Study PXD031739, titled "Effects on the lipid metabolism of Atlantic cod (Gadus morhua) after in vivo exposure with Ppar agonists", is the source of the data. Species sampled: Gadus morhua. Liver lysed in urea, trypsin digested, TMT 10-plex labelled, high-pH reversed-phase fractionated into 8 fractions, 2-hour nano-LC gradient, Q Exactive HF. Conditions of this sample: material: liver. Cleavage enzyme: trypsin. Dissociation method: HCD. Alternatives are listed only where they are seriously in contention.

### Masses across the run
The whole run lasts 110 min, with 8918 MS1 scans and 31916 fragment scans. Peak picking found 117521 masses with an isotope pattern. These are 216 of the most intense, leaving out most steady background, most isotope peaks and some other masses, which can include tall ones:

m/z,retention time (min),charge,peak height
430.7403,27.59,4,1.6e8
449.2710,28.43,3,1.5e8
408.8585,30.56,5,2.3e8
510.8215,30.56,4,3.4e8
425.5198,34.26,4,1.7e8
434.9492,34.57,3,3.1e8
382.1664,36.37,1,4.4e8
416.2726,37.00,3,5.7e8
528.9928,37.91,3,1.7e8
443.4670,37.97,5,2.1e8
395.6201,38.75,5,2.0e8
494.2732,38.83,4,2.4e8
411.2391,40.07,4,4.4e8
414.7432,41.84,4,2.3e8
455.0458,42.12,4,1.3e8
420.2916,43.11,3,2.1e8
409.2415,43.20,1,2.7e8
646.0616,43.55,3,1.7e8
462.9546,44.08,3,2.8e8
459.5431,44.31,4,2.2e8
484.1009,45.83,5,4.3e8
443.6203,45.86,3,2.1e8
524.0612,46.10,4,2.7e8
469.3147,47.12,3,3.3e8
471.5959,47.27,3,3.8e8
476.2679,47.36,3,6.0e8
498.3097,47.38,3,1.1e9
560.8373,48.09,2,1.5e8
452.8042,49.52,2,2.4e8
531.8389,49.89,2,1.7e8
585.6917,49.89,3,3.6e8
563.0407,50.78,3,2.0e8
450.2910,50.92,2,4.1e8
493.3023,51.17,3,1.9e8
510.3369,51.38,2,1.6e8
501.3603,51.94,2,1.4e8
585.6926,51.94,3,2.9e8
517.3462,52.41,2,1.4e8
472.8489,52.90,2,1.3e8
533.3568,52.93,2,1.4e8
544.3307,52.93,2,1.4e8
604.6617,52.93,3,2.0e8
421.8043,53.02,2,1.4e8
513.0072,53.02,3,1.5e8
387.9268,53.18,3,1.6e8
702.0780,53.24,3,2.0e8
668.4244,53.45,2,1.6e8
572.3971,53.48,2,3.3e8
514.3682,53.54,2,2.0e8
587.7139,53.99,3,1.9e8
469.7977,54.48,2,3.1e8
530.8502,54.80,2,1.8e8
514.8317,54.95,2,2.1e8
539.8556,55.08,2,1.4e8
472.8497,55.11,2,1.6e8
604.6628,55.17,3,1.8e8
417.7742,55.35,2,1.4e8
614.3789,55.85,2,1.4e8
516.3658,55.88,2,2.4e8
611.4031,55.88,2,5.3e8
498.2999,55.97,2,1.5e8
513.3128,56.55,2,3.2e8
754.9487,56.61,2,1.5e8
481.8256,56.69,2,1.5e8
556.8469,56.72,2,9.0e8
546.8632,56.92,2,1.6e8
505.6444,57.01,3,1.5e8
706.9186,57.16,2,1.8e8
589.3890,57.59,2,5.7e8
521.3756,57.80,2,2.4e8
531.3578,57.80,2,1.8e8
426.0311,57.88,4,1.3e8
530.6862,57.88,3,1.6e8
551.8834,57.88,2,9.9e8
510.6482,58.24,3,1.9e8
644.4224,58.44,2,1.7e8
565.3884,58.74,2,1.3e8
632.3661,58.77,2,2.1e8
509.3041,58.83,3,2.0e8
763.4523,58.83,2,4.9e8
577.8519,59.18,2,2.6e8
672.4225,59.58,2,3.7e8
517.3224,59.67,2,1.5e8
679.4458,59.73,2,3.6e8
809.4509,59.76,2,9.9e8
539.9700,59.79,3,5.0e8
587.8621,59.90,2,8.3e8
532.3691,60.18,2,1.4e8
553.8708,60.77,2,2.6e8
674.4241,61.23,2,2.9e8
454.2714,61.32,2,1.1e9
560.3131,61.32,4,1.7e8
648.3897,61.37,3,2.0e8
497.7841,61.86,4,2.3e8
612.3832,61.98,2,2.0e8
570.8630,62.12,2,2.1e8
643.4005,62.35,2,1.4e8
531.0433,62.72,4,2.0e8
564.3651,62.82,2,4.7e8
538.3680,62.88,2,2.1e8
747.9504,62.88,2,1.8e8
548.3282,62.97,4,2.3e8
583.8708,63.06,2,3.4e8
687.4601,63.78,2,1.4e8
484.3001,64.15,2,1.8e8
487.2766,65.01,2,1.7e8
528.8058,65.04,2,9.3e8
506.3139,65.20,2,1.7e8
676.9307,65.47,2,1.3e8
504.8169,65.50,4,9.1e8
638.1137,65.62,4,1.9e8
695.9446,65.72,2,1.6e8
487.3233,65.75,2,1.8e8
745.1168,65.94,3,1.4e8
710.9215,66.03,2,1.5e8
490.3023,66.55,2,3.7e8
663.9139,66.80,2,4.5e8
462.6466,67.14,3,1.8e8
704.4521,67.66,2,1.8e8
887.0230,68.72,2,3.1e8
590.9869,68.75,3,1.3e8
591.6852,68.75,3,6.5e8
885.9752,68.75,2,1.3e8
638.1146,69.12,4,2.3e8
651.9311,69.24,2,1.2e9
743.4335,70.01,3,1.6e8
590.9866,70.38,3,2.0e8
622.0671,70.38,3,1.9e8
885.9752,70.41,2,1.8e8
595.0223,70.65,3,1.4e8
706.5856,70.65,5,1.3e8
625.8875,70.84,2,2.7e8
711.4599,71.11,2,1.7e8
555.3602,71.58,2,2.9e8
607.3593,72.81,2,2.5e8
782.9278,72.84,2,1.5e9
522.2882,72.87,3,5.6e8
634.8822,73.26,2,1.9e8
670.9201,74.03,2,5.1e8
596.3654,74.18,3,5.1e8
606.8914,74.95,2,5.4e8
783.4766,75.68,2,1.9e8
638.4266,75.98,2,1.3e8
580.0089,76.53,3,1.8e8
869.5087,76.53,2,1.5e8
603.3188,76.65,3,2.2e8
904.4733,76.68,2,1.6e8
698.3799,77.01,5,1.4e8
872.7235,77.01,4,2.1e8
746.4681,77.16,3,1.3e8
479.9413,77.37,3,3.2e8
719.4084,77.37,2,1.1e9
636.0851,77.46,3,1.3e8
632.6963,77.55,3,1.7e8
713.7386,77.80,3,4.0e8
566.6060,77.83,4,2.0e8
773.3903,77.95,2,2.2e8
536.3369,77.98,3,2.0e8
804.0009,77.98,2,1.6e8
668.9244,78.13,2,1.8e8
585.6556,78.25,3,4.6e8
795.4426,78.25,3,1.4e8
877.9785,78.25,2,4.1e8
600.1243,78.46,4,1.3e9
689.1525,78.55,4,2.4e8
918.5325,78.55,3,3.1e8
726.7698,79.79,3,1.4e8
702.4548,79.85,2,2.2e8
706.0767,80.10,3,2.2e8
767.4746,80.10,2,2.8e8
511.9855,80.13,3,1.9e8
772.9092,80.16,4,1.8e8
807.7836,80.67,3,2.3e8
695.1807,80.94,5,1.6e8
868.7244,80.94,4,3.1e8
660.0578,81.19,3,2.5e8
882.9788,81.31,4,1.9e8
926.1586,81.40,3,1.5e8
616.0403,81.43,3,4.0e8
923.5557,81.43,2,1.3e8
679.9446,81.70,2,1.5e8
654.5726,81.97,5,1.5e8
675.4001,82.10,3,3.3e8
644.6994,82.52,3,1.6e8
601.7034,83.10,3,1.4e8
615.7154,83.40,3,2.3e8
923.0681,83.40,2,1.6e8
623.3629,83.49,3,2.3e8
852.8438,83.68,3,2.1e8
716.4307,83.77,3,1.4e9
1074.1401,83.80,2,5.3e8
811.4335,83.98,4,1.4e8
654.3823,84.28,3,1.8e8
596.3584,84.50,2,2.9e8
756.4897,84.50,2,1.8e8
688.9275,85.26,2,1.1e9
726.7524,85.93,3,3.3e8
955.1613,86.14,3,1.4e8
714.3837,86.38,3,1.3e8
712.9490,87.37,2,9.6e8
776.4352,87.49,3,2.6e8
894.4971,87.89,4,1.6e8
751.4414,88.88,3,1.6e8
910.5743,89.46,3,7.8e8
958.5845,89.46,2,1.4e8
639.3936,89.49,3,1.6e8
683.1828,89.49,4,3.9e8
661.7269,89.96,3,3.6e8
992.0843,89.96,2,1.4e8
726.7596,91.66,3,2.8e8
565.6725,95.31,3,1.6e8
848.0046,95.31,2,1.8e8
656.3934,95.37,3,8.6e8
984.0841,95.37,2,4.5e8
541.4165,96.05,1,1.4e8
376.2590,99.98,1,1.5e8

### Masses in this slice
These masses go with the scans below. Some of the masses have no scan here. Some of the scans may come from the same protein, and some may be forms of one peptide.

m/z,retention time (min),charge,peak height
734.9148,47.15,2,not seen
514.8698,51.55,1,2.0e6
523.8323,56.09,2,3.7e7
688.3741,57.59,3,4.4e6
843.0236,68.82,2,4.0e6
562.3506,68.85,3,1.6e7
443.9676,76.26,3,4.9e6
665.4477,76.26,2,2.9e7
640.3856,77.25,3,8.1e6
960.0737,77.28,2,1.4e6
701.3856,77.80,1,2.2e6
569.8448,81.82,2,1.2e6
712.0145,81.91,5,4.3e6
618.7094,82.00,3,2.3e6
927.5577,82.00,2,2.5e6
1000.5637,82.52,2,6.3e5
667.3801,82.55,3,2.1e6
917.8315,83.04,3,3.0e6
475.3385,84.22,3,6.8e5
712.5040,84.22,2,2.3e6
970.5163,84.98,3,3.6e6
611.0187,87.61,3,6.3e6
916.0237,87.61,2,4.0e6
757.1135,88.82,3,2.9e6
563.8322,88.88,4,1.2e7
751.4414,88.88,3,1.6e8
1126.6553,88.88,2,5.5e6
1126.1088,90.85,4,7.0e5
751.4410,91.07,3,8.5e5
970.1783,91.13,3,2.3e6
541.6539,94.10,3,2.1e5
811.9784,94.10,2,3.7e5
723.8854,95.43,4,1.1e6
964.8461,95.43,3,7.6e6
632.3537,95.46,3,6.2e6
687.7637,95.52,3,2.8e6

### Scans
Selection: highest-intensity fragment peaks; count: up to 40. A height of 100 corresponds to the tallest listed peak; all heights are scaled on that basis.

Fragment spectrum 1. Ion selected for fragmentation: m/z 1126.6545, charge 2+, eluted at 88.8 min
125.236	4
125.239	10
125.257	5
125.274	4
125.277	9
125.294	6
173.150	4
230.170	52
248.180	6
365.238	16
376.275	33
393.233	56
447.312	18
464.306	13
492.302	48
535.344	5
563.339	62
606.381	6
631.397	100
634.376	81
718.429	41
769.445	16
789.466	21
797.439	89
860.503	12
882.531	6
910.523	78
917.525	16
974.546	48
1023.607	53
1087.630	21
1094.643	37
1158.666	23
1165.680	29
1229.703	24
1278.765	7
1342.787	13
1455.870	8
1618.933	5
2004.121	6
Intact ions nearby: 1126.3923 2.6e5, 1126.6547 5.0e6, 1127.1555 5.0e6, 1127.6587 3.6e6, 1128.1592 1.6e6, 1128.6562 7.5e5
Fragment assignments: cleaved tag 230.170, a1+ 365.238, y1+ 376.275, b1+ 393.233, y2+ 447.312, a2+ 464.306, b2+ 492.302, a3+ 535.344, b3+ 563.339, a4+ 606.381, y4+ 631.397, b4+ 634.376, y5+ 718.429, a5+ 769.445, y6+ 789.466, b5+ 797.439, y7+ 860.503, a6+ 882.531, b6+ 910.523, y8+ 917.525, y9+ 974.546, b7+ 1023.607, y10+ 1087.630, b8+ 1094.643, y11+ 1158.666, b9+ 1165.680, y12+ 1229.703, b10+ 1278.765, y13+ 1342.787, y14+ 1455.870, y15+ 1618.933
Sequence: (tmt)-YVAAYLLAALGGAASPSAK(tmt) 99%

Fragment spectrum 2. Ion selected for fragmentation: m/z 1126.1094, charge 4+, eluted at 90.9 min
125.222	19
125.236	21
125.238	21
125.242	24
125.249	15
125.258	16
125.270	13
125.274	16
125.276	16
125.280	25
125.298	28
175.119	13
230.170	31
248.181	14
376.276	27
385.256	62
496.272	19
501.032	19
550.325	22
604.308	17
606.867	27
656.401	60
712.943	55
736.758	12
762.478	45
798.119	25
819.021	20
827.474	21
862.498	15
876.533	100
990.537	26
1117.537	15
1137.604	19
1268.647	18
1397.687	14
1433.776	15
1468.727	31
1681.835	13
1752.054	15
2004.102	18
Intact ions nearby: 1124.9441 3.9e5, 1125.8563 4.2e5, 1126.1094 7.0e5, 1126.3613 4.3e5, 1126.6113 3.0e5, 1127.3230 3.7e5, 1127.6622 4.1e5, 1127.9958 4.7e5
Fragment assignments: y1+ 175.119, cleaved tag 230.170, y3+ 385.256, b5++ 550.325, b6++ 606.867, b7++ 656.401, b8++ 712.943, b9++ 762.478, b17+++ 798.119, b10++ 819.021, y7+ 827.474, b11++ 876.533, y8+ 990.537, y9+ 1137.604, y10+ 1268.647, y11+ 1397.687, y12+ 1468.727, y14+ 1681.835, b11+ 1752.054
Sequence: (tmt)-K(tmt)NFHNLVIVLDPTQENAAELLNVAEMFYTNNIPLR isolated at M+2 80%; or (tmt)-K(tmt)NFHNLVIVLDPTQEN(deam)AAELLNVAEMFYTNNIPLR isolated at M+1 10%

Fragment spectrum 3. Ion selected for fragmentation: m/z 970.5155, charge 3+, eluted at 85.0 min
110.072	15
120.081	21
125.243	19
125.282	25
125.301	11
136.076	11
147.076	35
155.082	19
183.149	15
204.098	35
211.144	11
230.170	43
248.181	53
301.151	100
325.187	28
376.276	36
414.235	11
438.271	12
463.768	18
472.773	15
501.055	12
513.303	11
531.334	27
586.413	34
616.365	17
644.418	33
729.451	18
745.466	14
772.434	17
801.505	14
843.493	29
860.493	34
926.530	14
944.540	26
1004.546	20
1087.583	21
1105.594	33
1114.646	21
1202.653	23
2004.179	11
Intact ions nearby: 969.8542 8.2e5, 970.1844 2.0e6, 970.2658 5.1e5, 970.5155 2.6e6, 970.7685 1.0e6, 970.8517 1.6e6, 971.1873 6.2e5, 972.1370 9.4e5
Fragment assignments: Imm-F 120.081, y1+ 147.076, int(PG) 155.082, int(PI-CO) 183.149, y2+ 204.098, int(PI) 211.144, cleaved tag 230.170, y3+ 301.151, int(PIN) 325.187, y4+ 414.235, int(PINL) 438.271, b3+ 531.334, b4+ 644.418, b5+ 745.466, b6+ 860.493, b8+ 1004.546, b9-H2O+ 1087.583, b9+ 1105.594, b10+ 1202.653
Sequence: (tmt)-STLITDGSTPINLFTTASGLM(ox)GALPGQ isolated at M+1 85%

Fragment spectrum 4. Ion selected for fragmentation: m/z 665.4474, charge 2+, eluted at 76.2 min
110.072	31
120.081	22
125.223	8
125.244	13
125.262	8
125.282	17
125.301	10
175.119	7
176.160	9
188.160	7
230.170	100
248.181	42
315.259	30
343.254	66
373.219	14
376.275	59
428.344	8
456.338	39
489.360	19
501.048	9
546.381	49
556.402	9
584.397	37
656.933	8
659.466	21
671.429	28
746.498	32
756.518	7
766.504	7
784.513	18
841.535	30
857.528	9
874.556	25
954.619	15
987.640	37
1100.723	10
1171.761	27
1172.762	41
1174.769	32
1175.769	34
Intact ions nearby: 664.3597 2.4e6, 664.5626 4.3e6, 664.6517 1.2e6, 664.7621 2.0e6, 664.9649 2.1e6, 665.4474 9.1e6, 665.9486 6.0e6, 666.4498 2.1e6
Fragment assignments: cleaved tag 230.170, a1+ 315.259, b1+ 343.254, y1+ 376.275, a2+ 428.344, b2+ 456.338, y2+ 489.360, y3+ 546.381, a3+ 556.402, b3+ 584.397, precursor-NH3++ 656.933, y4+ 659.466, b4+ 671.429, y5+ 746.498, a5+ 756.518, b5-H2O+ 766.504, b5+ 784.513, b6+ 841.535, y6-NH3+ 857.528, y6+ 874.556, b7+ 954.619, y7+ 987.640
Sequence: (tmt)-LLQSLGIK(tmt) 99%

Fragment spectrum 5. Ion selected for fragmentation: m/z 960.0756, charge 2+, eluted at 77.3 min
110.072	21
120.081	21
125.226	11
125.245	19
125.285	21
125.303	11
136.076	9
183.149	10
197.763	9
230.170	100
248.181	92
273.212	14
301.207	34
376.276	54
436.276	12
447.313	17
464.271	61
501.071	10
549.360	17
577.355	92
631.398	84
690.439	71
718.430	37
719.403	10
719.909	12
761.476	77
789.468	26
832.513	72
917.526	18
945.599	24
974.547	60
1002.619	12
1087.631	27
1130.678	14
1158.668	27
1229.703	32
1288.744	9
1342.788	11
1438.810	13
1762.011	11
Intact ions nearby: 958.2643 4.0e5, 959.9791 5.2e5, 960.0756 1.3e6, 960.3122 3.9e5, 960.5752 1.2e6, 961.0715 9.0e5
Against scan 1, the neutral mass is about 333.16 Da lighter. Recurring here: that scan's y5+, y6+, y8+, y9+, y10+, y11+, y12+ and y13+. Shifted by that mass: scan 1's b5+ to 464.271 (b2+ here), b6+ to 577.355 (b3+ here), b7+ to 690.439 (b4+ here), b8+ to 761.476 (b5+ here), b9+ to 832.513 (b6+ here).
Fragment assignments: Imm-Y 136.076, cleaved tag 230.170, a1+ 273.212, b1+ 301.207, y1+ 376.276, a2+ 436.276, y2+ 447.313, b2+ 464.271, a3+ 549.360, b3+ 577.355, y4+ 631.398, b4+ 690.439, y5+ 718.430, b5+ 761.476, y6+ 789.468, b6+ 832.513, y8+ 917.526, b7+ 945.599, y9+ 974.547, b8+ 1002.619, y10+ 1087.631, b10+ 1130.678, y11+ 1158.668, y12+ 1229.703, b12+ 1288.744, y13+ 1342.788
Sequence: (tmt)-AYLLAALGGAASPSAK(tmt) 99%

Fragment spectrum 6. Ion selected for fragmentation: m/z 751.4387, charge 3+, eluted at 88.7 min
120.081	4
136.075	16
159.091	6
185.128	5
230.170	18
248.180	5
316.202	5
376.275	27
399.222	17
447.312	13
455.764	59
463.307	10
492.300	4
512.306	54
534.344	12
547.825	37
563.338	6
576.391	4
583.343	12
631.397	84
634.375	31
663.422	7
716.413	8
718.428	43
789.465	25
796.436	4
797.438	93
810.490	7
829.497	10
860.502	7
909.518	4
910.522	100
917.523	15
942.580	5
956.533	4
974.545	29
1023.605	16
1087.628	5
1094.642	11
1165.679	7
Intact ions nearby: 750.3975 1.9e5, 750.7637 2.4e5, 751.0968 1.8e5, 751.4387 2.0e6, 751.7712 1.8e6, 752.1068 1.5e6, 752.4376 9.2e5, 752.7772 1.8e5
The same neutral mass as scan 1, at another charge and at about the same time. Recurring here: that scan's y2+, y4+, y5+, y6+, y7+, y8+, y9+ and y10+.
Fragment assignments: Imm-Y 136.075, int(LA) 185.128, cleaved tag 230.170, y4++ 316.202, y1+ 376.275, y2+ 447.312, b2+ 492.300, y3+ 534.344, b3+ 563.338, y4+ 631.397, b4+ 634.375, y5+ 718.428, y6+ 789.465, b5+ 797.438, y7+ 860.502, b6+ 910.522, y8+ 917.523, y9-H2O+ 956.533, y9+ 974.545, b7+ 1023.605, y10+ 1087.628, b8+ 1094.642, b9+ 1165.679
Sequence: (tmt)-YVAAYLLAALGGAASPSAK(tmt) 99%

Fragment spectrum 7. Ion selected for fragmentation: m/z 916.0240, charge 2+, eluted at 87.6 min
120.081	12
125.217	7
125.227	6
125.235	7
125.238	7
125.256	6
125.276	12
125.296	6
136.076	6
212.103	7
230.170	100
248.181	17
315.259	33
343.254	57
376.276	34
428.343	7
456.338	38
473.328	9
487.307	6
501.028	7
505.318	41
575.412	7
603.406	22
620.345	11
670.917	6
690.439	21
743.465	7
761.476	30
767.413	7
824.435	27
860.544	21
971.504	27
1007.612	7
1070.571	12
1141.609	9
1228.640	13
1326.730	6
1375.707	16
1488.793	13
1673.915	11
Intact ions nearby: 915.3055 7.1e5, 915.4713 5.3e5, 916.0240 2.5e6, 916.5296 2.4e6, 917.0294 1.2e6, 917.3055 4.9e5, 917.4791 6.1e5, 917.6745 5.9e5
Fragment assignments: Imm-F 120.081, cleaved tag 230.170, a1+ 315.259, b1+ 343.254, y1+ 376.276, a2+ 428.343, b2+ 456.338, y2-H2O+ 487.307, y2+ 505.318, a3+ 575.412, b3+ 603.406, y3+ 620.345, b4+ 690.439, b5-H2O+ 743.465, b5+ 761.476, y4+ 767.413, y5+ 824.435, b6+ 860.544, y6+ 971.504, b7+ 1007.612, y7+ 1070.571, y8+ 1141.609, y9+ 1228.640, b10+ 1326.730, y10+ 1375.707, y11+ 1488.793
Sequence: (tmt)-IIFSAVFGFDEK(tmt) 99%

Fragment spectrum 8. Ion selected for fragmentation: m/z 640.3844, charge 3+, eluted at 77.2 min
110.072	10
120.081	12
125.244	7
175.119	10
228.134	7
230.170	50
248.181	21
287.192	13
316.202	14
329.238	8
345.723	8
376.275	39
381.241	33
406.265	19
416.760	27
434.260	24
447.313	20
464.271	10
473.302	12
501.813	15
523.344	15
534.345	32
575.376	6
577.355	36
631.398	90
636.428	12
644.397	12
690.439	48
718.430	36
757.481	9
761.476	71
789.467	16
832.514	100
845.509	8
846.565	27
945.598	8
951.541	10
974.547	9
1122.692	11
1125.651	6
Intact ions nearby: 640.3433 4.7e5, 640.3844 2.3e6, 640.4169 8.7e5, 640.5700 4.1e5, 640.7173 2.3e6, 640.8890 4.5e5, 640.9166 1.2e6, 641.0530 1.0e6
The same neutral mass as scan 5, at another charge and at about the same time. The peaks in common include that scan's b6+, b7+, y1+, y2+, y4+, y5+, y6+ and y9+.
Fragment assignments: int(LGG) 228.134, cleaved tag 230.170, y4++ 316.202, y1+ 376.275, y2+ 447.313, b2+ 464.271, y3+ 534.345, b3+ 577.355, y4+ 631.398, b4+ 690.439, y5+ 718.430, b5+ 761.476, y6+ 789.467, b6+ 832.514, b7+ 945.598, y9+ 974.547
Sequence: (tmt)-AYLLAALGGAASPSAK(tmt) 99%

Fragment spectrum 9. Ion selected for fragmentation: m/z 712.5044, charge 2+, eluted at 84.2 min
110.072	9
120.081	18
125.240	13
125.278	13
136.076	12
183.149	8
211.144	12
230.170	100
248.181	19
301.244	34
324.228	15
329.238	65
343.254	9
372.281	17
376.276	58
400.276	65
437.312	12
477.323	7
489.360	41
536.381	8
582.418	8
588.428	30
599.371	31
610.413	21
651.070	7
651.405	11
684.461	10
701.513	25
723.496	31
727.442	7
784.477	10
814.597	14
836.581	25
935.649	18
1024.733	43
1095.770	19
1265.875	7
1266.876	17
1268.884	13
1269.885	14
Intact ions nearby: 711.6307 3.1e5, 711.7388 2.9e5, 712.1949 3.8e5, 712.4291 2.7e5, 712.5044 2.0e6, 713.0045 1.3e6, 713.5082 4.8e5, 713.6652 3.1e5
Fragment assignments: int(PL-CO) 183.149, int(PL) 211.144, cleaved tag 230.170, a1+ 301.244, int(PLL) 324.228, b1+ 329.238, a2+ 372.281, y1+ 376.276, b2+ 400.276, int(PLLL) 437.312, y2+ 489.360, int(PLLLV) 536.381, a4+ 582.418, y3+ 588.428, b4+ 610.413, y4+ 701.513, b5+ 723.496, y5+ 814.597, b6+ 836.581, b7+ 935.649, y7+ 1024.733, y8+ 1095.770
Sequence: (tmt)-VAPLLLVLK(tmt) 99%

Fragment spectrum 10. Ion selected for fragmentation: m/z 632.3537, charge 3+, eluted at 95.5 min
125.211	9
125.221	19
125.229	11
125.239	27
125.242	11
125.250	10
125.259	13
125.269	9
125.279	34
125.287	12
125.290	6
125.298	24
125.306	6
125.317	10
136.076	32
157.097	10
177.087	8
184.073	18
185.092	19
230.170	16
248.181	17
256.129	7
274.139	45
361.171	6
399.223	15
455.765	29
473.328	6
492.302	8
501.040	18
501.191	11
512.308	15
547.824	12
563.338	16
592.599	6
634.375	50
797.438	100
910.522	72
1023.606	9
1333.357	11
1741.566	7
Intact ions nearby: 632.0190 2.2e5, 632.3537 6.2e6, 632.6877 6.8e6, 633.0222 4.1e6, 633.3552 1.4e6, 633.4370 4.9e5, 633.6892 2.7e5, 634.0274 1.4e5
Compared with scan 6, the neutral mass is about 357.25 Da lighter. The peaks in common include that scan's b2+, b3+, b4+, b5+, b6+ and b7+. Shifted by that mass: scan 6's y3+ to 177.087 (y2+ here), y4+ to 274.139 (y3+ here), y5+ to 361.171 (y4+ here).
Fragment assignments: Imm-Y 136.076, int(SP-CO) 157.097, y2+ 177.087, int(SP) 185.092, cleaved tag 230.170, y3-H2O+ 256.129, y3+ 274.139, y4+ 361.171, b2+ 492.302, b3+ 563.338, b4+ 634.375, b5+ 797.438, b6+ 910.522, b7+ 1023.606
Sequence: (tmt)-YVAAYLLAALGGAASPSA 99%

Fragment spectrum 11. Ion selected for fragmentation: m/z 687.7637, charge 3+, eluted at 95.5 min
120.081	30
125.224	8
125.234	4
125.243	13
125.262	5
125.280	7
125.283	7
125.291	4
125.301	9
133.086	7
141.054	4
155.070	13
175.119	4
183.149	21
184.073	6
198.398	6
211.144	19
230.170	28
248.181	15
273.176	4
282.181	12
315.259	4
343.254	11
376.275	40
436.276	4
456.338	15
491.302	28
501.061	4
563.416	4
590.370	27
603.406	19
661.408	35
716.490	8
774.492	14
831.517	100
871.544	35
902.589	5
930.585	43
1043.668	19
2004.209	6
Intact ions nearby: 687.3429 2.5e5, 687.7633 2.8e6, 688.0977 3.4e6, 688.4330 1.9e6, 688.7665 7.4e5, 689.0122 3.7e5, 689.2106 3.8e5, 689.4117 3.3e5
Fragment assignments: Imm-F 120.081, int(PL-CO) 183.149, int(PL) 211.144, cleaved tag 230.170, int(PLA) 282.181, a1+ 315.259, b1+ 343.254, y1+ 376.275, y6++ 436.276, b2+ 456.338, y2+ 491.302, y3+ 590.370, b3+ 603.406, y4+ 661.408, b4+ 716.490, y5+ 774.492, b5+ 831.517, y6+ 871.544, a6+ 902.589, b6+ 930.585, b7+ 1043.668
Sequence: (tmt)-ILFLDVLFPLAVDK(tmt) 99%

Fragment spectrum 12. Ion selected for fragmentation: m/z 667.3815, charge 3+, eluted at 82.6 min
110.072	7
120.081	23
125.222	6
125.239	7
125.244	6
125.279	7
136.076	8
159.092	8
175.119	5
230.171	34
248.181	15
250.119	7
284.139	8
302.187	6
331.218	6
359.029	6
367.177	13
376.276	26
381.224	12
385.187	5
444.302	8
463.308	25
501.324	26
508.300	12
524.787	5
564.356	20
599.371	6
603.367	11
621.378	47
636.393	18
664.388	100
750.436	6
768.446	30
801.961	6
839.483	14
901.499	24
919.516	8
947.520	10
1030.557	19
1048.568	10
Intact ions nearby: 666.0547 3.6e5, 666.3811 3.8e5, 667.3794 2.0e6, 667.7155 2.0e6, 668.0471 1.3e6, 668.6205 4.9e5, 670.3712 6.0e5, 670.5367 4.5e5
Fragment assignments: Imm-F 120.081, Imm-Y 136.076, Imm-W 159.092, cleaved tag 230.171, int(PW) 284.139, y4-H2O++ 302.187, b1+ 331.218, int(PWT-H2O) 367.177, y1+ 376.276, int(PWT) 385.187, b2+ 444.302, y2+ 463.308, b3+ 501.324, y3+ 564.356, y4-H2O+ 603.367, y4+ 621.378, a4+ 636.393, b4+ 664.388, y5-H2O+ 750.436, y5+ 768.446, y6+ 839.483, b6+ 947.520, b7-H2O+ 1030.557, b7+ 1048.568
Sequence: (tmt)-TIGYPWTLAFGTSK(tmt) 99%

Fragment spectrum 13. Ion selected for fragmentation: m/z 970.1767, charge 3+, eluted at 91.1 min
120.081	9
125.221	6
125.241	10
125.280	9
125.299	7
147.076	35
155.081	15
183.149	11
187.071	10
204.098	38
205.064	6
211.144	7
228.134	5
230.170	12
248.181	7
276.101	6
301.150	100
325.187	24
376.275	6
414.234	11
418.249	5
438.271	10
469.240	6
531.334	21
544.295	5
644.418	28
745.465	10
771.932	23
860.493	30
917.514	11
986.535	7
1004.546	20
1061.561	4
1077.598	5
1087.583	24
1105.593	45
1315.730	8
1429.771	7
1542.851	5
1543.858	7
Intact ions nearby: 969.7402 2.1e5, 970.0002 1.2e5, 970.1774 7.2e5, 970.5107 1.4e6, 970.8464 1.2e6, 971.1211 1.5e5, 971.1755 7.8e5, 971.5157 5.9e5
Fragment assignments: Imm-F 120.081, y1+ 147.076, int(PG) 155.081, int(PI-CO) 183.149, y2-NH3+ 187.071, y2+ 204.098, int(M(ox)G) 205.064, int(PI) 211.144, int(IN) 228.134, cleaved tag 230.170, int(M(ox)GA) 276.101, y3+ 301.150, int(PIN) 325.187, y4+ 414.234, b2+ 418.249, int(PINL) 438.271, b3+ 531.334, b4+ 644.418, b5+ 745.465, b6+ 860.493, b7+ 917.514, b8-H2O+ 986.535, b8+ 1004.546, a9+ 1077.598, b9-H2O+ 1087.583, b9+ 1105.593, b11+ 1315.730, b12+ 1429.771, b13+ 1542.851, b13+ iso1 1543.858
Sequence: (tmt)-STLITDGSTPINLFTTASGLM(ox)GALPGQ 99%

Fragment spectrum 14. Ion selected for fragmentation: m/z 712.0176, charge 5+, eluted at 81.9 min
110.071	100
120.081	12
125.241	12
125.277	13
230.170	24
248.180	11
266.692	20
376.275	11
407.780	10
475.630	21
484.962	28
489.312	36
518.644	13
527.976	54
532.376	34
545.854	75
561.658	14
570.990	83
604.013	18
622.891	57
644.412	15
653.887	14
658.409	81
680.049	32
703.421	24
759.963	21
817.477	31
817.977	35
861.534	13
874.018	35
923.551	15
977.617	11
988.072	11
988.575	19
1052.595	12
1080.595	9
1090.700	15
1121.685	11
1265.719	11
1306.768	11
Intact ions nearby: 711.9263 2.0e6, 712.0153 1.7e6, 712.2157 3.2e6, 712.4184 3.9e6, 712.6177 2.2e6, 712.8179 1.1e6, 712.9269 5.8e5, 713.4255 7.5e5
Fragment assignments: Imm-H 110.071, Imm-F 120.081, cleaved tag 230.170, y2++ 266.692, b4++ 407.780, b10+++ 484.962, b5++ 489.312, b11+++ 527.976, y2+ 532.376, b6++ 545.854, b12+++ 570.990, b13+++ 604.013, b8++ 622.891, y9++ 653.887, b9++ 658.409, b15+++ 680.049, y10++ 703.421, y11++ 759.963, y12++ 817.477, y12++ iso1 817.977, y5+ 861.534, y13++ 874.018, y14++ 923.551, b5+ 977.617, y15++ 988.072, y15++ iso1 988.575, y16++ 1052.595, b6+ 1090.700, y7+ 1121.685, y9+ 1306.768
Sequence: (tmt)-K(tmt)VGAYLPGAHEEVLDIVNAFILTDK(tmt)R 98%

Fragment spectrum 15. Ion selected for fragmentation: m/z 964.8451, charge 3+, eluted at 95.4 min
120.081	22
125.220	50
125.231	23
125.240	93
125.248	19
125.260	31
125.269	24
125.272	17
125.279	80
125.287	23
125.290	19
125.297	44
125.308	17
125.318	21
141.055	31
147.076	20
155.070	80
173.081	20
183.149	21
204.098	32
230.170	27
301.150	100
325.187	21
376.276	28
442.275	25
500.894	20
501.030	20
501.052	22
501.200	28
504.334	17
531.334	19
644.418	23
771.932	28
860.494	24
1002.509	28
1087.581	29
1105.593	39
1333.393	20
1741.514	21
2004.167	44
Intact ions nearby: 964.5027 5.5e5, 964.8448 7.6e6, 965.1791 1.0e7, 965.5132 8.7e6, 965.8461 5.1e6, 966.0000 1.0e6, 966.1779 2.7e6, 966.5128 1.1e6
Against scan 13, the neutral mass is about 15.99 Da lighter. Recurring here: that scan's b3+, b4+, b6+, b9+, y1+, y2+ and y3+.
Fragment assignments: Imm-F 120.081, y1+ 147.076, y2+ 204.098, cleaved tag 230.170, y3+ 301.150, int(PIN) 325.187, b3+ 531.334, b4+ 644.418, b6+ 860.494, b9-H2O+ 1087.581, b9+ 1105.593
Sequence: (tmt)-STLITDGSTPINLFTTASGLMGALPGQ 90%

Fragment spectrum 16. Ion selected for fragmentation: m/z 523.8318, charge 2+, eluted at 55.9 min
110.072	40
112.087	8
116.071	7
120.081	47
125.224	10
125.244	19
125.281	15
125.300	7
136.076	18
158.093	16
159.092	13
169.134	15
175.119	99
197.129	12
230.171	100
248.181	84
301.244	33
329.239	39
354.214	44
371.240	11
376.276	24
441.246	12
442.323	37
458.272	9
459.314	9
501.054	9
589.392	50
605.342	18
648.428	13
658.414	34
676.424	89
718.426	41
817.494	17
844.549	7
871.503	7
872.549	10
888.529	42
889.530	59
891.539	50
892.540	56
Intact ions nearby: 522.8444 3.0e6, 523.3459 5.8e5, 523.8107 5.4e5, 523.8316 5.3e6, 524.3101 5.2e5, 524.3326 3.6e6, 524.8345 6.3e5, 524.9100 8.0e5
Fragment assignments: Imm-R-NH3 112.087, Imm-F 120.081, y1-NH3+ 158.093, int(PV-CO) 169.134, y1+ 175.119, int(PV) 197.129, cleaved tag 230.171, a1+ 301.244, b1+ 329.239, y3-NH3+ 354.214, y3+ 371.240, y4-NH3+ 441.246, b2+ 442.323, y4+ 458.272, b3+ 589.392, y5+ 605.342, a4+ 648.428, b4-H2O+ 658.414, b4+ 676.424, y6+ 718.426, a6+ 844.549, b6+ 872.549
Sequence: (tmt)-VLFSPVR 99%

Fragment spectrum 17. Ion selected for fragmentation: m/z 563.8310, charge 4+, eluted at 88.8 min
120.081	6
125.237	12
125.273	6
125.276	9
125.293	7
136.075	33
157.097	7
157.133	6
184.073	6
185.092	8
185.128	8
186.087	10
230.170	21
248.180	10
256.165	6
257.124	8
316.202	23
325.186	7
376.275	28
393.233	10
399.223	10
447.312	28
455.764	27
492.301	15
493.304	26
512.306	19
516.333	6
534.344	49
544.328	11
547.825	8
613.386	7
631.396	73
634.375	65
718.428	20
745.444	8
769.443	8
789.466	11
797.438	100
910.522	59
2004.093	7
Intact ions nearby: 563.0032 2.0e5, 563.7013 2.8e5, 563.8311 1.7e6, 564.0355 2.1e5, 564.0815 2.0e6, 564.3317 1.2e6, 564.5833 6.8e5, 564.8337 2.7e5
Same neutral mass as scan 1, at another charge and at about the same time. Shared peaks include scan 1's b4+, b5+, b6+, y1+, y2+, y4+, y5+ and y6+.
Fragment assignments: Imm-Y 136.075, int(SP-CO) 157.097, int(LA-CO) 157.133, int(SP) 185.092, int(LA) 185.128, int(GGA) 186.087, cleaved tag 230.170, int(LAA) 256.165, int(GGAA) 257.124, y4++ 316.202, y1+ 376.275, b1+ 393.233, y2+ 447.312, b2+ 492.301, y3-H2O+ 516.333, y3+ 534.344, y4-H2O+ 613.386, y4+ 631.396, b4+ 634.375, y5+ 718.428, a5+ 769.443, y6+ 789.466, b5+ 797.438, b6+ 910.522
Sequence: (tmt)-YVAAYLLAALGGAASPSAK(tmt) 99%

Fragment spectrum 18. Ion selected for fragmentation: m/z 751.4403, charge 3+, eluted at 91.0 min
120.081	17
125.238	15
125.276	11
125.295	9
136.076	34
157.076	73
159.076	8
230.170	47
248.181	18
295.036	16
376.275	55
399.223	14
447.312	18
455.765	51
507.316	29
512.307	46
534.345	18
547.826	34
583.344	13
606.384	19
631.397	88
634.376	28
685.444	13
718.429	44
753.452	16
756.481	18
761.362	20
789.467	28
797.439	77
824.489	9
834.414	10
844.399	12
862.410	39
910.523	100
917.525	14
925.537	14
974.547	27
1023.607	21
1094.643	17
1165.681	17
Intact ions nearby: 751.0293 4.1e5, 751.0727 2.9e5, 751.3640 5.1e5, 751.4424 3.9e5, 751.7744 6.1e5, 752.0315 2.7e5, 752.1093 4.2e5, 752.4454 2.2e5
Same neutral mass as scan 17, at another charge, but 2 min later. Recurring here: that scan's b5+, b6+, y1+, y2+, y3+, y4+, y5+ and y6+.
Fragment assignments: Imm-Y 136.076, int(AS) 159.076, cleaved tag 230.170, y1+ 376.275, y2+ 447.312, y3+ 534.345, a4+ 606.384, y4+ 631.397, b4+ 634.376, y5+ 718.429, y6+ 789.467, b5+ 797.439, b6+ 910.523, y8+ 917.525, y9+ 974.547, b7+ 1023.607, b8+ 1094.643, b9+ 1165.681
Sequence: (tmt)-YVAAYLLAALGGAASPSAK(tmt) 99%

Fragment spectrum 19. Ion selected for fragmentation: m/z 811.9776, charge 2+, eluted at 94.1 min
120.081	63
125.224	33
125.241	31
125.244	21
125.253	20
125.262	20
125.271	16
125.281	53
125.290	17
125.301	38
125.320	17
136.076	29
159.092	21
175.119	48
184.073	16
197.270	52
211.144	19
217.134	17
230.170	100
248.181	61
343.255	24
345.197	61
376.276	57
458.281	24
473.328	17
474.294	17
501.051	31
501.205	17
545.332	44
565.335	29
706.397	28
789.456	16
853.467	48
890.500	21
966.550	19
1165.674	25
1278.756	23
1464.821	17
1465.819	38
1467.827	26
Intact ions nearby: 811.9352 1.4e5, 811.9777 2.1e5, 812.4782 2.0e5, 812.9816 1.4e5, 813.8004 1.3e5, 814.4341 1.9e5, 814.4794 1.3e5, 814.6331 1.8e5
Fragment assignments: Imm-F 120.081, y1+ 175.119, cleaved tag 230.170, b1+ 345.197, b2+ 458.281, b4+ 706.397, b5+ 853.467, b6+ 966.550, y9+ 1165.674, y10+ 1278.756
Sequence: (tmt)-DITFFIQQLLR 99%

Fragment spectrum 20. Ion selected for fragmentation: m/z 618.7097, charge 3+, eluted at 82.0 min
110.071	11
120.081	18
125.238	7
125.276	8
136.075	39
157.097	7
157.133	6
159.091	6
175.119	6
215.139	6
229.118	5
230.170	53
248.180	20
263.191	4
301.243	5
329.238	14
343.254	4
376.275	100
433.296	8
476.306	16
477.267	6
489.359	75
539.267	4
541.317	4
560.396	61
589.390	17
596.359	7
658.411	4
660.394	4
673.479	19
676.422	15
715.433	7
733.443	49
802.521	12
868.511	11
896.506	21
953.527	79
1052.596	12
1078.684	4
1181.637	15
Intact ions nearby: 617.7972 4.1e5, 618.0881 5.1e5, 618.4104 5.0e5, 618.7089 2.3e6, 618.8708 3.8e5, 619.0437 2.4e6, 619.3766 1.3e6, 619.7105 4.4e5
Fragment assignments: Imm-F 120.081, Imm-Y 136.075, int(GV) 157.097, int(VE) 229.118, cleaved tag 230.170, a1+ 301.243, b1+ 329.238, y1+ 376.275, b2+ 476.306, y2+ 489.359, y3+ 560.396, b3+ 589.390, b4-H2O+ 658.411, y4+ 673.479, b4+ 676.422, b5-H2O+ 715.433, b5+ 733.443, y5+ 802.521, a6+ 868.511, b6+ 896.506, b7+ 953.527, b8+ 1052.596, b9+ 1181.637
Sequence: (tmt)-VFLSGYGVELAIK(tmt) 99%

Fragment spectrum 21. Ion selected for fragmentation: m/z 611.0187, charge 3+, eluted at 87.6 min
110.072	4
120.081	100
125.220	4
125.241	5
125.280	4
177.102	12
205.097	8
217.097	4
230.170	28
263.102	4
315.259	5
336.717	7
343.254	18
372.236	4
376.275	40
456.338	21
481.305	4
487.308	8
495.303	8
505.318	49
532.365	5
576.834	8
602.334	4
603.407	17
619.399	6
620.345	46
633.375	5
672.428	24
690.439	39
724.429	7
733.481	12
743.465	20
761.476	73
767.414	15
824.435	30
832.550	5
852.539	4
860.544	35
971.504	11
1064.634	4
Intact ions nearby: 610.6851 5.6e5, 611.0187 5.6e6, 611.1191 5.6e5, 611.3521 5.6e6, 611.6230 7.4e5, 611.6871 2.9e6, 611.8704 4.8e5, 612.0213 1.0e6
Same neutral mass as scan 7, in a different charge state and at about the same time. Recurring here: scan 7's b5+, b6+, y1+, y2+, y3+, y4+, y5+ and y6+.
Fragment assignments: Imm-F 120.081, int(FG-CO) 177.102, int(FG) 205.097, cleaved tag 230.170, int(FD) 263.102, a1+ 315.259, b1+ 343.254, y1+ 376.275, b2+ 456.338, y2-H2O+ 487.308, y2+ 505.318, y3-H2O+ 602.334, b3+ 603.407, y3+ 620.345, b4-H2O+ 672.428, b4+ 690.439, a5+ 733.481, b5-H2O+ 743.465, b5+ 761.476, y4+ 767.414, y5+ 824.435, a6+ 832.550, b6+ 860.544, y6+ 971.504, b8+ 1064.634
Sequence: (tmt)-IIFSAVFGFDEK(tmt) 99%

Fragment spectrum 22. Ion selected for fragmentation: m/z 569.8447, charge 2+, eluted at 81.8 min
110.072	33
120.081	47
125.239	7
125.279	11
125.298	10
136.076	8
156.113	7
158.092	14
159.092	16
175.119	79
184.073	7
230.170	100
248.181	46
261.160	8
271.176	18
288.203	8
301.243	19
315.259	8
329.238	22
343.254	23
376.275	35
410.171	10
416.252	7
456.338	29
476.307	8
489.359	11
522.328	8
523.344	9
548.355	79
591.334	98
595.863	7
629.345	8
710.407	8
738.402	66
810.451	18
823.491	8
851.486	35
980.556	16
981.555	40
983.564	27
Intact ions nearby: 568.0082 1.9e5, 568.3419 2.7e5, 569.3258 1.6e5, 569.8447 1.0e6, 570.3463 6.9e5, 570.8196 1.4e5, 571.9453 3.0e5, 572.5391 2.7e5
Fragment assignments: Imm-F 120.081, y1-NH3+ 158.092, y1+ 175.119, cleaved tag 230.170, int(FL) 261.160, y2-NH3+ 271.176, y2+ 288.203, a1+ 301.243, b1+ 329.238, int(FDF) 410.171, b2+ 476.307, y4+ 548.355, b3+ 591.334, a4+ 710.407, b4+ 738.402, y6+ 810.451, a5+ 823.491, b5+ 851.486
Sequence: (tmt)-VFDFLIR 99%

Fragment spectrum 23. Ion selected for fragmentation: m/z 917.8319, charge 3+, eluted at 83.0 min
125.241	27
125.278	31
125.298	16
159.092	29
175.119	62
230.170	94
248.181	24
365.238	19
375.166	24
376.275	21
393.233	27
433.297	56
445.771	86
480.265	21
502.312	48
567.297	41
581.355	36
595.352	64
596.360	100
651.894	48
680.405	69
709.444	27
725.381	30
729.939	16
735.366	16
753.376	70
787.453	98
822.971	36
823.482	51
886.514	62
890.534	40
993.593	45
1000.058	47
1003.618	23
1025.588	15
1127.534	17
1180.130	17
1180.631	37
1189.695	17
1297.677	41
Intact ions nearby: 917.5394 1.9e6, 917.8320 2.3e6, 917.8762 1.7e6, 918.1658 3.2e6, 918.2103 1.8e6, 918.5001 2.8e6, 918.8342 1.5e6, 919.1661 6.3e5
Fragment assignments: Imm-W 159.092, y1+ 175.119, cleaved tag 230.170, a1+ 365.238, int(PYN) 375.166, b1+ 393.233, b2+ 480.265, b3+ 567.297, a4+ 725.381, b4-H2O+ 735.366, b4+ 753.376, y8+ 886.514, y17++ 1000.058, y9-NH3+ 1025.588, b7+ 1127.534, y20++ 1180.130, y20++ iso1 1180.631
Sequence: (tmt)-YSSWPYNVQELLRPTFPGVIR 90%

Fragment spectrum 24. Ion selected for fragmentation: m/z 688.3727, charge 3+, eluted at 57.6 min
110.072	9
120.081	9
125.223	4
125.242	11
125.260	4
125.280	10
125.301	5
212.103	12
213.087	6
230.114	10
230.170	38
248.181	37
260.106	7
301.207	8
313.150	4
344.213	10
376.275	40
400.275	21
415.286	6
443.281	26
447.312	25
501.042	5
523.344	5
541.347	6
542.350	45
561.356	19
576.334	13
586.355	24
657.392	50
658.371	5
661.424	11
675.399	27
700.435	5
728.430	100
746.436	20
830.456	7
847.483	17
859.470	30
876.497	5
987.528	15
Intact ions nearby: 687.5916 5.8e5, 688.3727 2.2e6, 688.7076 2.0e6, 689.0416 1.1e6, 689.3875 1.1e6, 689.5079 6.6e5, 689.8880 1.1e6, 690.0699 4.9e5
Fragment assignments: int(QT-H2O) 212.103, int(QT) 230.114, cleaved tag 230.170, int(MQ) 260.106, b1+ 301.207, y1+ 376.275, b2+ 400.275, y2+ 447.312, y3+ 561.356, b3+ 586.355, b4+ 657.392, y4-NH3+ 658.371, y4+ 675.399, a5+ 700.435, b5+ 728.430, y5+ 746.436, y6-NH3+ 830.456, y6+ 847.483, b6+ 859.470, b7+ 987.528
Sequence: (tmt)-AVWAAMQTQTANNAK(tmt) 99%

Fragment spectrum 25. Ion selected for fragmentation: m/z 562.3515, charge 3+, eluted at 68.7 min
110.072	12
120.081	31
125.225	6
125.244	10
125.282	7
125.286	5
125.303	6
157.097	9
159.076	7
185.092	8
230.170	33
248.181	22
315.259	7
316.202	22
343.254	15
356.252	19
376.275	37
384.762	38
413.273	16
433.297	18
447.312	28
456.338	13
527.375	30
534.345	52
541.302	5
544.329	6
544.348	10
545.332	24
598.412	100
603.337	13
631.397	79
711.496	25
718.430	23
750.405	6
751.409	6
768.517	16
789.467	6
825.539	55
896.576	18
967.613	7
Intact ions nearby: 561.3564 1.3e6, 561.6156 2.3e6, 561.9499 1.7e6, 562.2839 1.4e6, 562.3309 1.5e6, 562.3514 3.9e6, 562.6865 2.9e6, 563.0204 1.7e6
Compared with scan 8, the neutral mass is about 234.10 Da lighter. The peaks in common include scan 8's y1+, y2+, y3+, y4+, y4++, y5+ and y6+. Shifted by that mass: that scan's b3+ to 343.254 (b1+ here), b4+ to 456.338 (b2+ here), b5+ to 527.375 (b3+ here), b6+ to 598.412 (b4+ here), b7+ to 711.496 (b5+ here).
Fragment assignments: int(SP-CO) 157.097, int(AS) 159.076, int(SP) 185.092, cleaved tag 230.170, a1+ 315.259, y4++ 316.202, b1+ 343.254, y1+ 376.275, y2+ 447.312, b2+ 456.338, b3+ 527.375, y3+ 534.345, b4+ 598.412, y4+ 631.397, b5+ 711.496, y5+ 718.430, b6+ 768.517, y6+ 789.467, b7+ 825.539, b8+ 896.576, b9+ 967.613
Sequence: (tmt)-LLAALGGAASPSAK(tmt) 99%

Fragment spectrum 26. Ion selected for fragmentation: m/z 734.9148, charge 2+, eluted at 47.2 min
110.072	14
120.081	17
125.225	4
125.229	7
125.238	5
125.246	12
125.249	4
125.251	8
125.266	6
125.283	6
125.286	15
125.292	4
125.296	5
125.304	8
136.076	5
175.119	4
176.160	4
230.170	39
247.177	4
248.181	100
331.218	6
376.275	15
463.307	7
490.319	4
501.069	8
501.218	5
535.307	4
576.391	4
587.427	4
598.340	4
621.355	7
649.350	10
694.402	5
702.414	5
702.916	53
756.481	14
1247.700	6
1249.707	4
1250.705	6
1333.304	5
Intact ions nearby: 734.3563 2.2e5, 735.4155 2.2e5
Fragment assignments: Imm-F 120.081, cleaved tag 230.170, b1+ 331.218, y1+ 376.275, y2+ 463.307, b3+ 535.307, y3+ 576.391, a4+ 621.355, b4+ 649.350, precursor-CH4SO++ 702.916, y5-CH4SO+ 756.481
Sequence: (tmt)-TFGNPM(ox)LSK(tmt) 90%

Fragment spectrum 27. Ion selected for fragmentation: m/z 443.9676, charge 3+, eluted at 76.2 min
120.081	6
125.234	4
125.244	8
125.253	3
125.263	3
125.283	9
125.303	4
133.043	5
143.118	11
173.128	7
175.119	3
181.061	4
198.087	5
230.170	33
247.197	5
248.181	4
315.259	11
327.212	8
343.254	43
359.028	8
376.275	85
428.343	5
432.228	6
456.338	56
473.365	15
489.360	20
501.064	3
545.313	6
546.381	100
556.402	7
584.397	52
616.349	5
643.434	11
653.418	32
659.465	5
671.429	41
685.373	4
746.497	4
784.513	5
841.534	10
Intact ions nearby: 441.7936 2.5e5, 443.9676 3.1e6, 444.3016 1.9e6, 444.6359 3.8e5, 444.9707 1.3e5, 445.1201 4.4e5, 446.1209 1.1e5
The same neutral mass as scan 4, in a different charge state and at about the same time. Recurring here: scan 4's b4+, b5+, b6+, y1+, y2+, y3+, y4+ and y5+.
Fragment assignments: cleaved tag 230.170, a1+ 315.259, b1+ 343.254, y1+ 376.275, a2+ 428.343, b2+ 456.338, y2+ 489.360, y3+ 546.381, a3+ 556.402, b3+ 584.397, a4+ 643.434, b4-H2O+ 653.418, y4+ 659.465, b4+ 671.429, y5+ 746.497, b5+ 784.513, b6+ 841.534
Sequence: (tmt)-LLQSLGIK(tmt) 99%

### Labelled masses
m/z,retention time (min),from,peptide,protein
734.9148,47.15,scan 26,(tmt)-TFGNPM(ox)LSK(tmt),oxr1a
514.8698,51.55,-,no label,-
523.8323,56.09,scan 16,(tmt)-VLFSPVR,Major vault protein (A0A8C5B7W7)
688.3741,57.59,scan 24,(tmt)-AVWAAMQTQTANNAK(tmt),UDP-glucose glycoprotein glucosyltransferase 1 (A0A8C4ZV99)
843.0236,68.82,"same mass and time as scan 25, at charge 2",(tmt)-LLAALGGAASPSAK(tmt),rplp2
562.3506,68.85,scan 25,(tmt)-LLAALGGAASPSAK(tmt),rplp2
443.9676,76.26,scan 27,(tmt)-LLQSLGIK(tmt),Major vault protein (A0A8C5B7W7)
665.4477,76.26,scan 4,(tmt)-LLQSLGIK(tmt),Major vault protein (A0A8C5B7W7)
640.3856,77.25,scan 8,(tmt)-AYLLAALGGAASPSAK(tmt),rplp2
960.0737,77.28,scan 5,(tmt)-AYLLAALGGAASPSAK(tmt),rplp2
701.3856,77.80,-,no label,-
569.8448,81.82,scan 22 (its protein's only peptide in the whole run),(tmt)-VFDFLIR,VPS8 subunit of CORVET complex (A0ABZ3NPS4) (rests on one peptide)
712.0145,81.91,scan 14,(tmt)-K(tmt)VGAYLPGAHEEVLDIVNAFILTDK(tmt)R,Major vault protein (A0A8C5B7W7)
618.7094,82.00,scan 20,(tmt)-VFLSGYGVELAIK(tmt),UDP-glucose glycoprotein glucosyltransferase 1 (A0A8C4ZV99)
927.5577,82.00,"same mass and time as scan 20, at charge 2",(tmt)-VFLSGYGVELAIK(tmt),UDP-glucose glycoprotein glucosyltransferase 1 (A0A8C4ZV99)
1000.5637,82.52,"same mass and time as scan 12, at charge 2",(tmt)-TIGYPWTLAFGTSK(tmt),oxr1a
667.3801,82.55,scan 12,(tmt)-TIGYPWTLAFGTSK(tmt),oxr1a
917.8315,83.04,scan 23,(tmt)-YSSWPYNVQELLRPTFPGVIR,UDP-glucose glycoprotein glucosyltransferase 1 (A0A8C4ZV99)
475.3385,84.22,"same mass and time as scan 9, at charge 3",(tmt)-VAPLLLVLK(tmt),UDP-glucose glycoprotein glucosyltransferase 1 (A0A8C4ZV99)
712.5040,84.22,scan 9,(tmt)-VAPLLLVLK(tmt),UDP-glucose glycoprotein glucosyltransferase 1 (A0A8C4ZV99)
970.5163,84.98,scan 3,(tmt)-STLITDGSTPINLFTTASGLM(ox)GALPGQ isolated at M+1,Major vault protein (A0A8C5B7W7)
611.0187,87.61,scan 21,(tmt)-IIFSAVFGFDEK(tmt),Major vault protein (A0A8C5B7W7)
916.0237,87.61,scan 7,(tmt)-IIFSAVFGFDEK(tmt),Major vault protein (A0A8C5B7W7)
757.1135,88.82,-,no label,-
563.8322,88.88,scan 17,(tmt)-YVAAYLLAALGGAASPSAK(tmt),rplp2
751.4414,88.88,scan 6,(tmt)-YVAAYLLAALGGAASPSAK(tmt),rplp2
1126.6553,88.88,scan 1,(tmt)-YVAAYLLAALGGAASPSAK(tmt),rplp2
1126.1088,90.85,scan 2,(tmt)-K(tmt)NFHNLVIVLDPTQENAAELLNVAEMFYTNNIPLR isolated at M+2 (uncertain),UDP-glucose glycoprotein glucosyltransferase 1 (A0A8C4ZV99)
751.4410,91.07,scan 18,(tmt)-YVAAYLLAALGGAASPSAK(tmt),rplp2
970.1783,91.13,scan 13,(tmt)-STLITDGSTPINLFTTASGLM(ox)GALPGQ,Major vault protein (A0A8C5B7W7)
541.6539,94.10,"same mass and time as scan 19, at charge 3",(tmt)-DITFFIQQLLR,ACTR3B
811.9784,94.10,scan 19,(tmt)-DITFFIQQLLR,ACTR3B
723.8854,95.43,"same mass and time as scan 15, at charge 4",(tmt)-STLITDGSTPINLFTTASGLMGALPGQ,Major vault protein (A0A8C5B7W7)
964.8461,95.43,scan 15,(tmt)-STLITDGSTPINLFTTASGLMGALPGQ,Major vault protein (A0A8C5B7W7)
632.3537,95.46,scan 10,(tmt)-YVAAYLLAALGGAASPSA,rplp2
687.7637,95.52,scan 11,(tmt)-ILFLDVLFPLAVDK(tmt),UDP-glucose glycoprotein glucosyltransferase 1 (A0A8C4ZV99)

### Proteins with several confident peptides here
- Scans 1, 5, 6, 8, 10, 17, 18 and 25: 4 peptides of Large ribosomal subunit protein P2 (rplp2, A0A8C4ZLA0). These scans cover residues 3-21 of its 117 residues.
- Scans 2, 9, 11, 20, 23 and 24: 6 peptides of UDP-glucose glycoprotein glucosyltransferase 1 (A0A8C4ZV99). These scans cover residues 215-227, 445-465, 469-503, 780-794, 982-990 and 1321-1334 of its 1527 residues.
- Scans 3, 4, 7, 13, 14, 15, 16, 21 and 27: 5 peptides of Major vault protein (A0A8C5B7W7). These scans cover residues 43-49, 201-226, 608-619 and 821-855 of its 855 residues.
- Scans 12 and 26: 2 peptides of Oxidation resistance protein 1 (oxr1a, A0A8C5FIR7). These scans cover residues 686-699 and 806-814 of its 829 residues.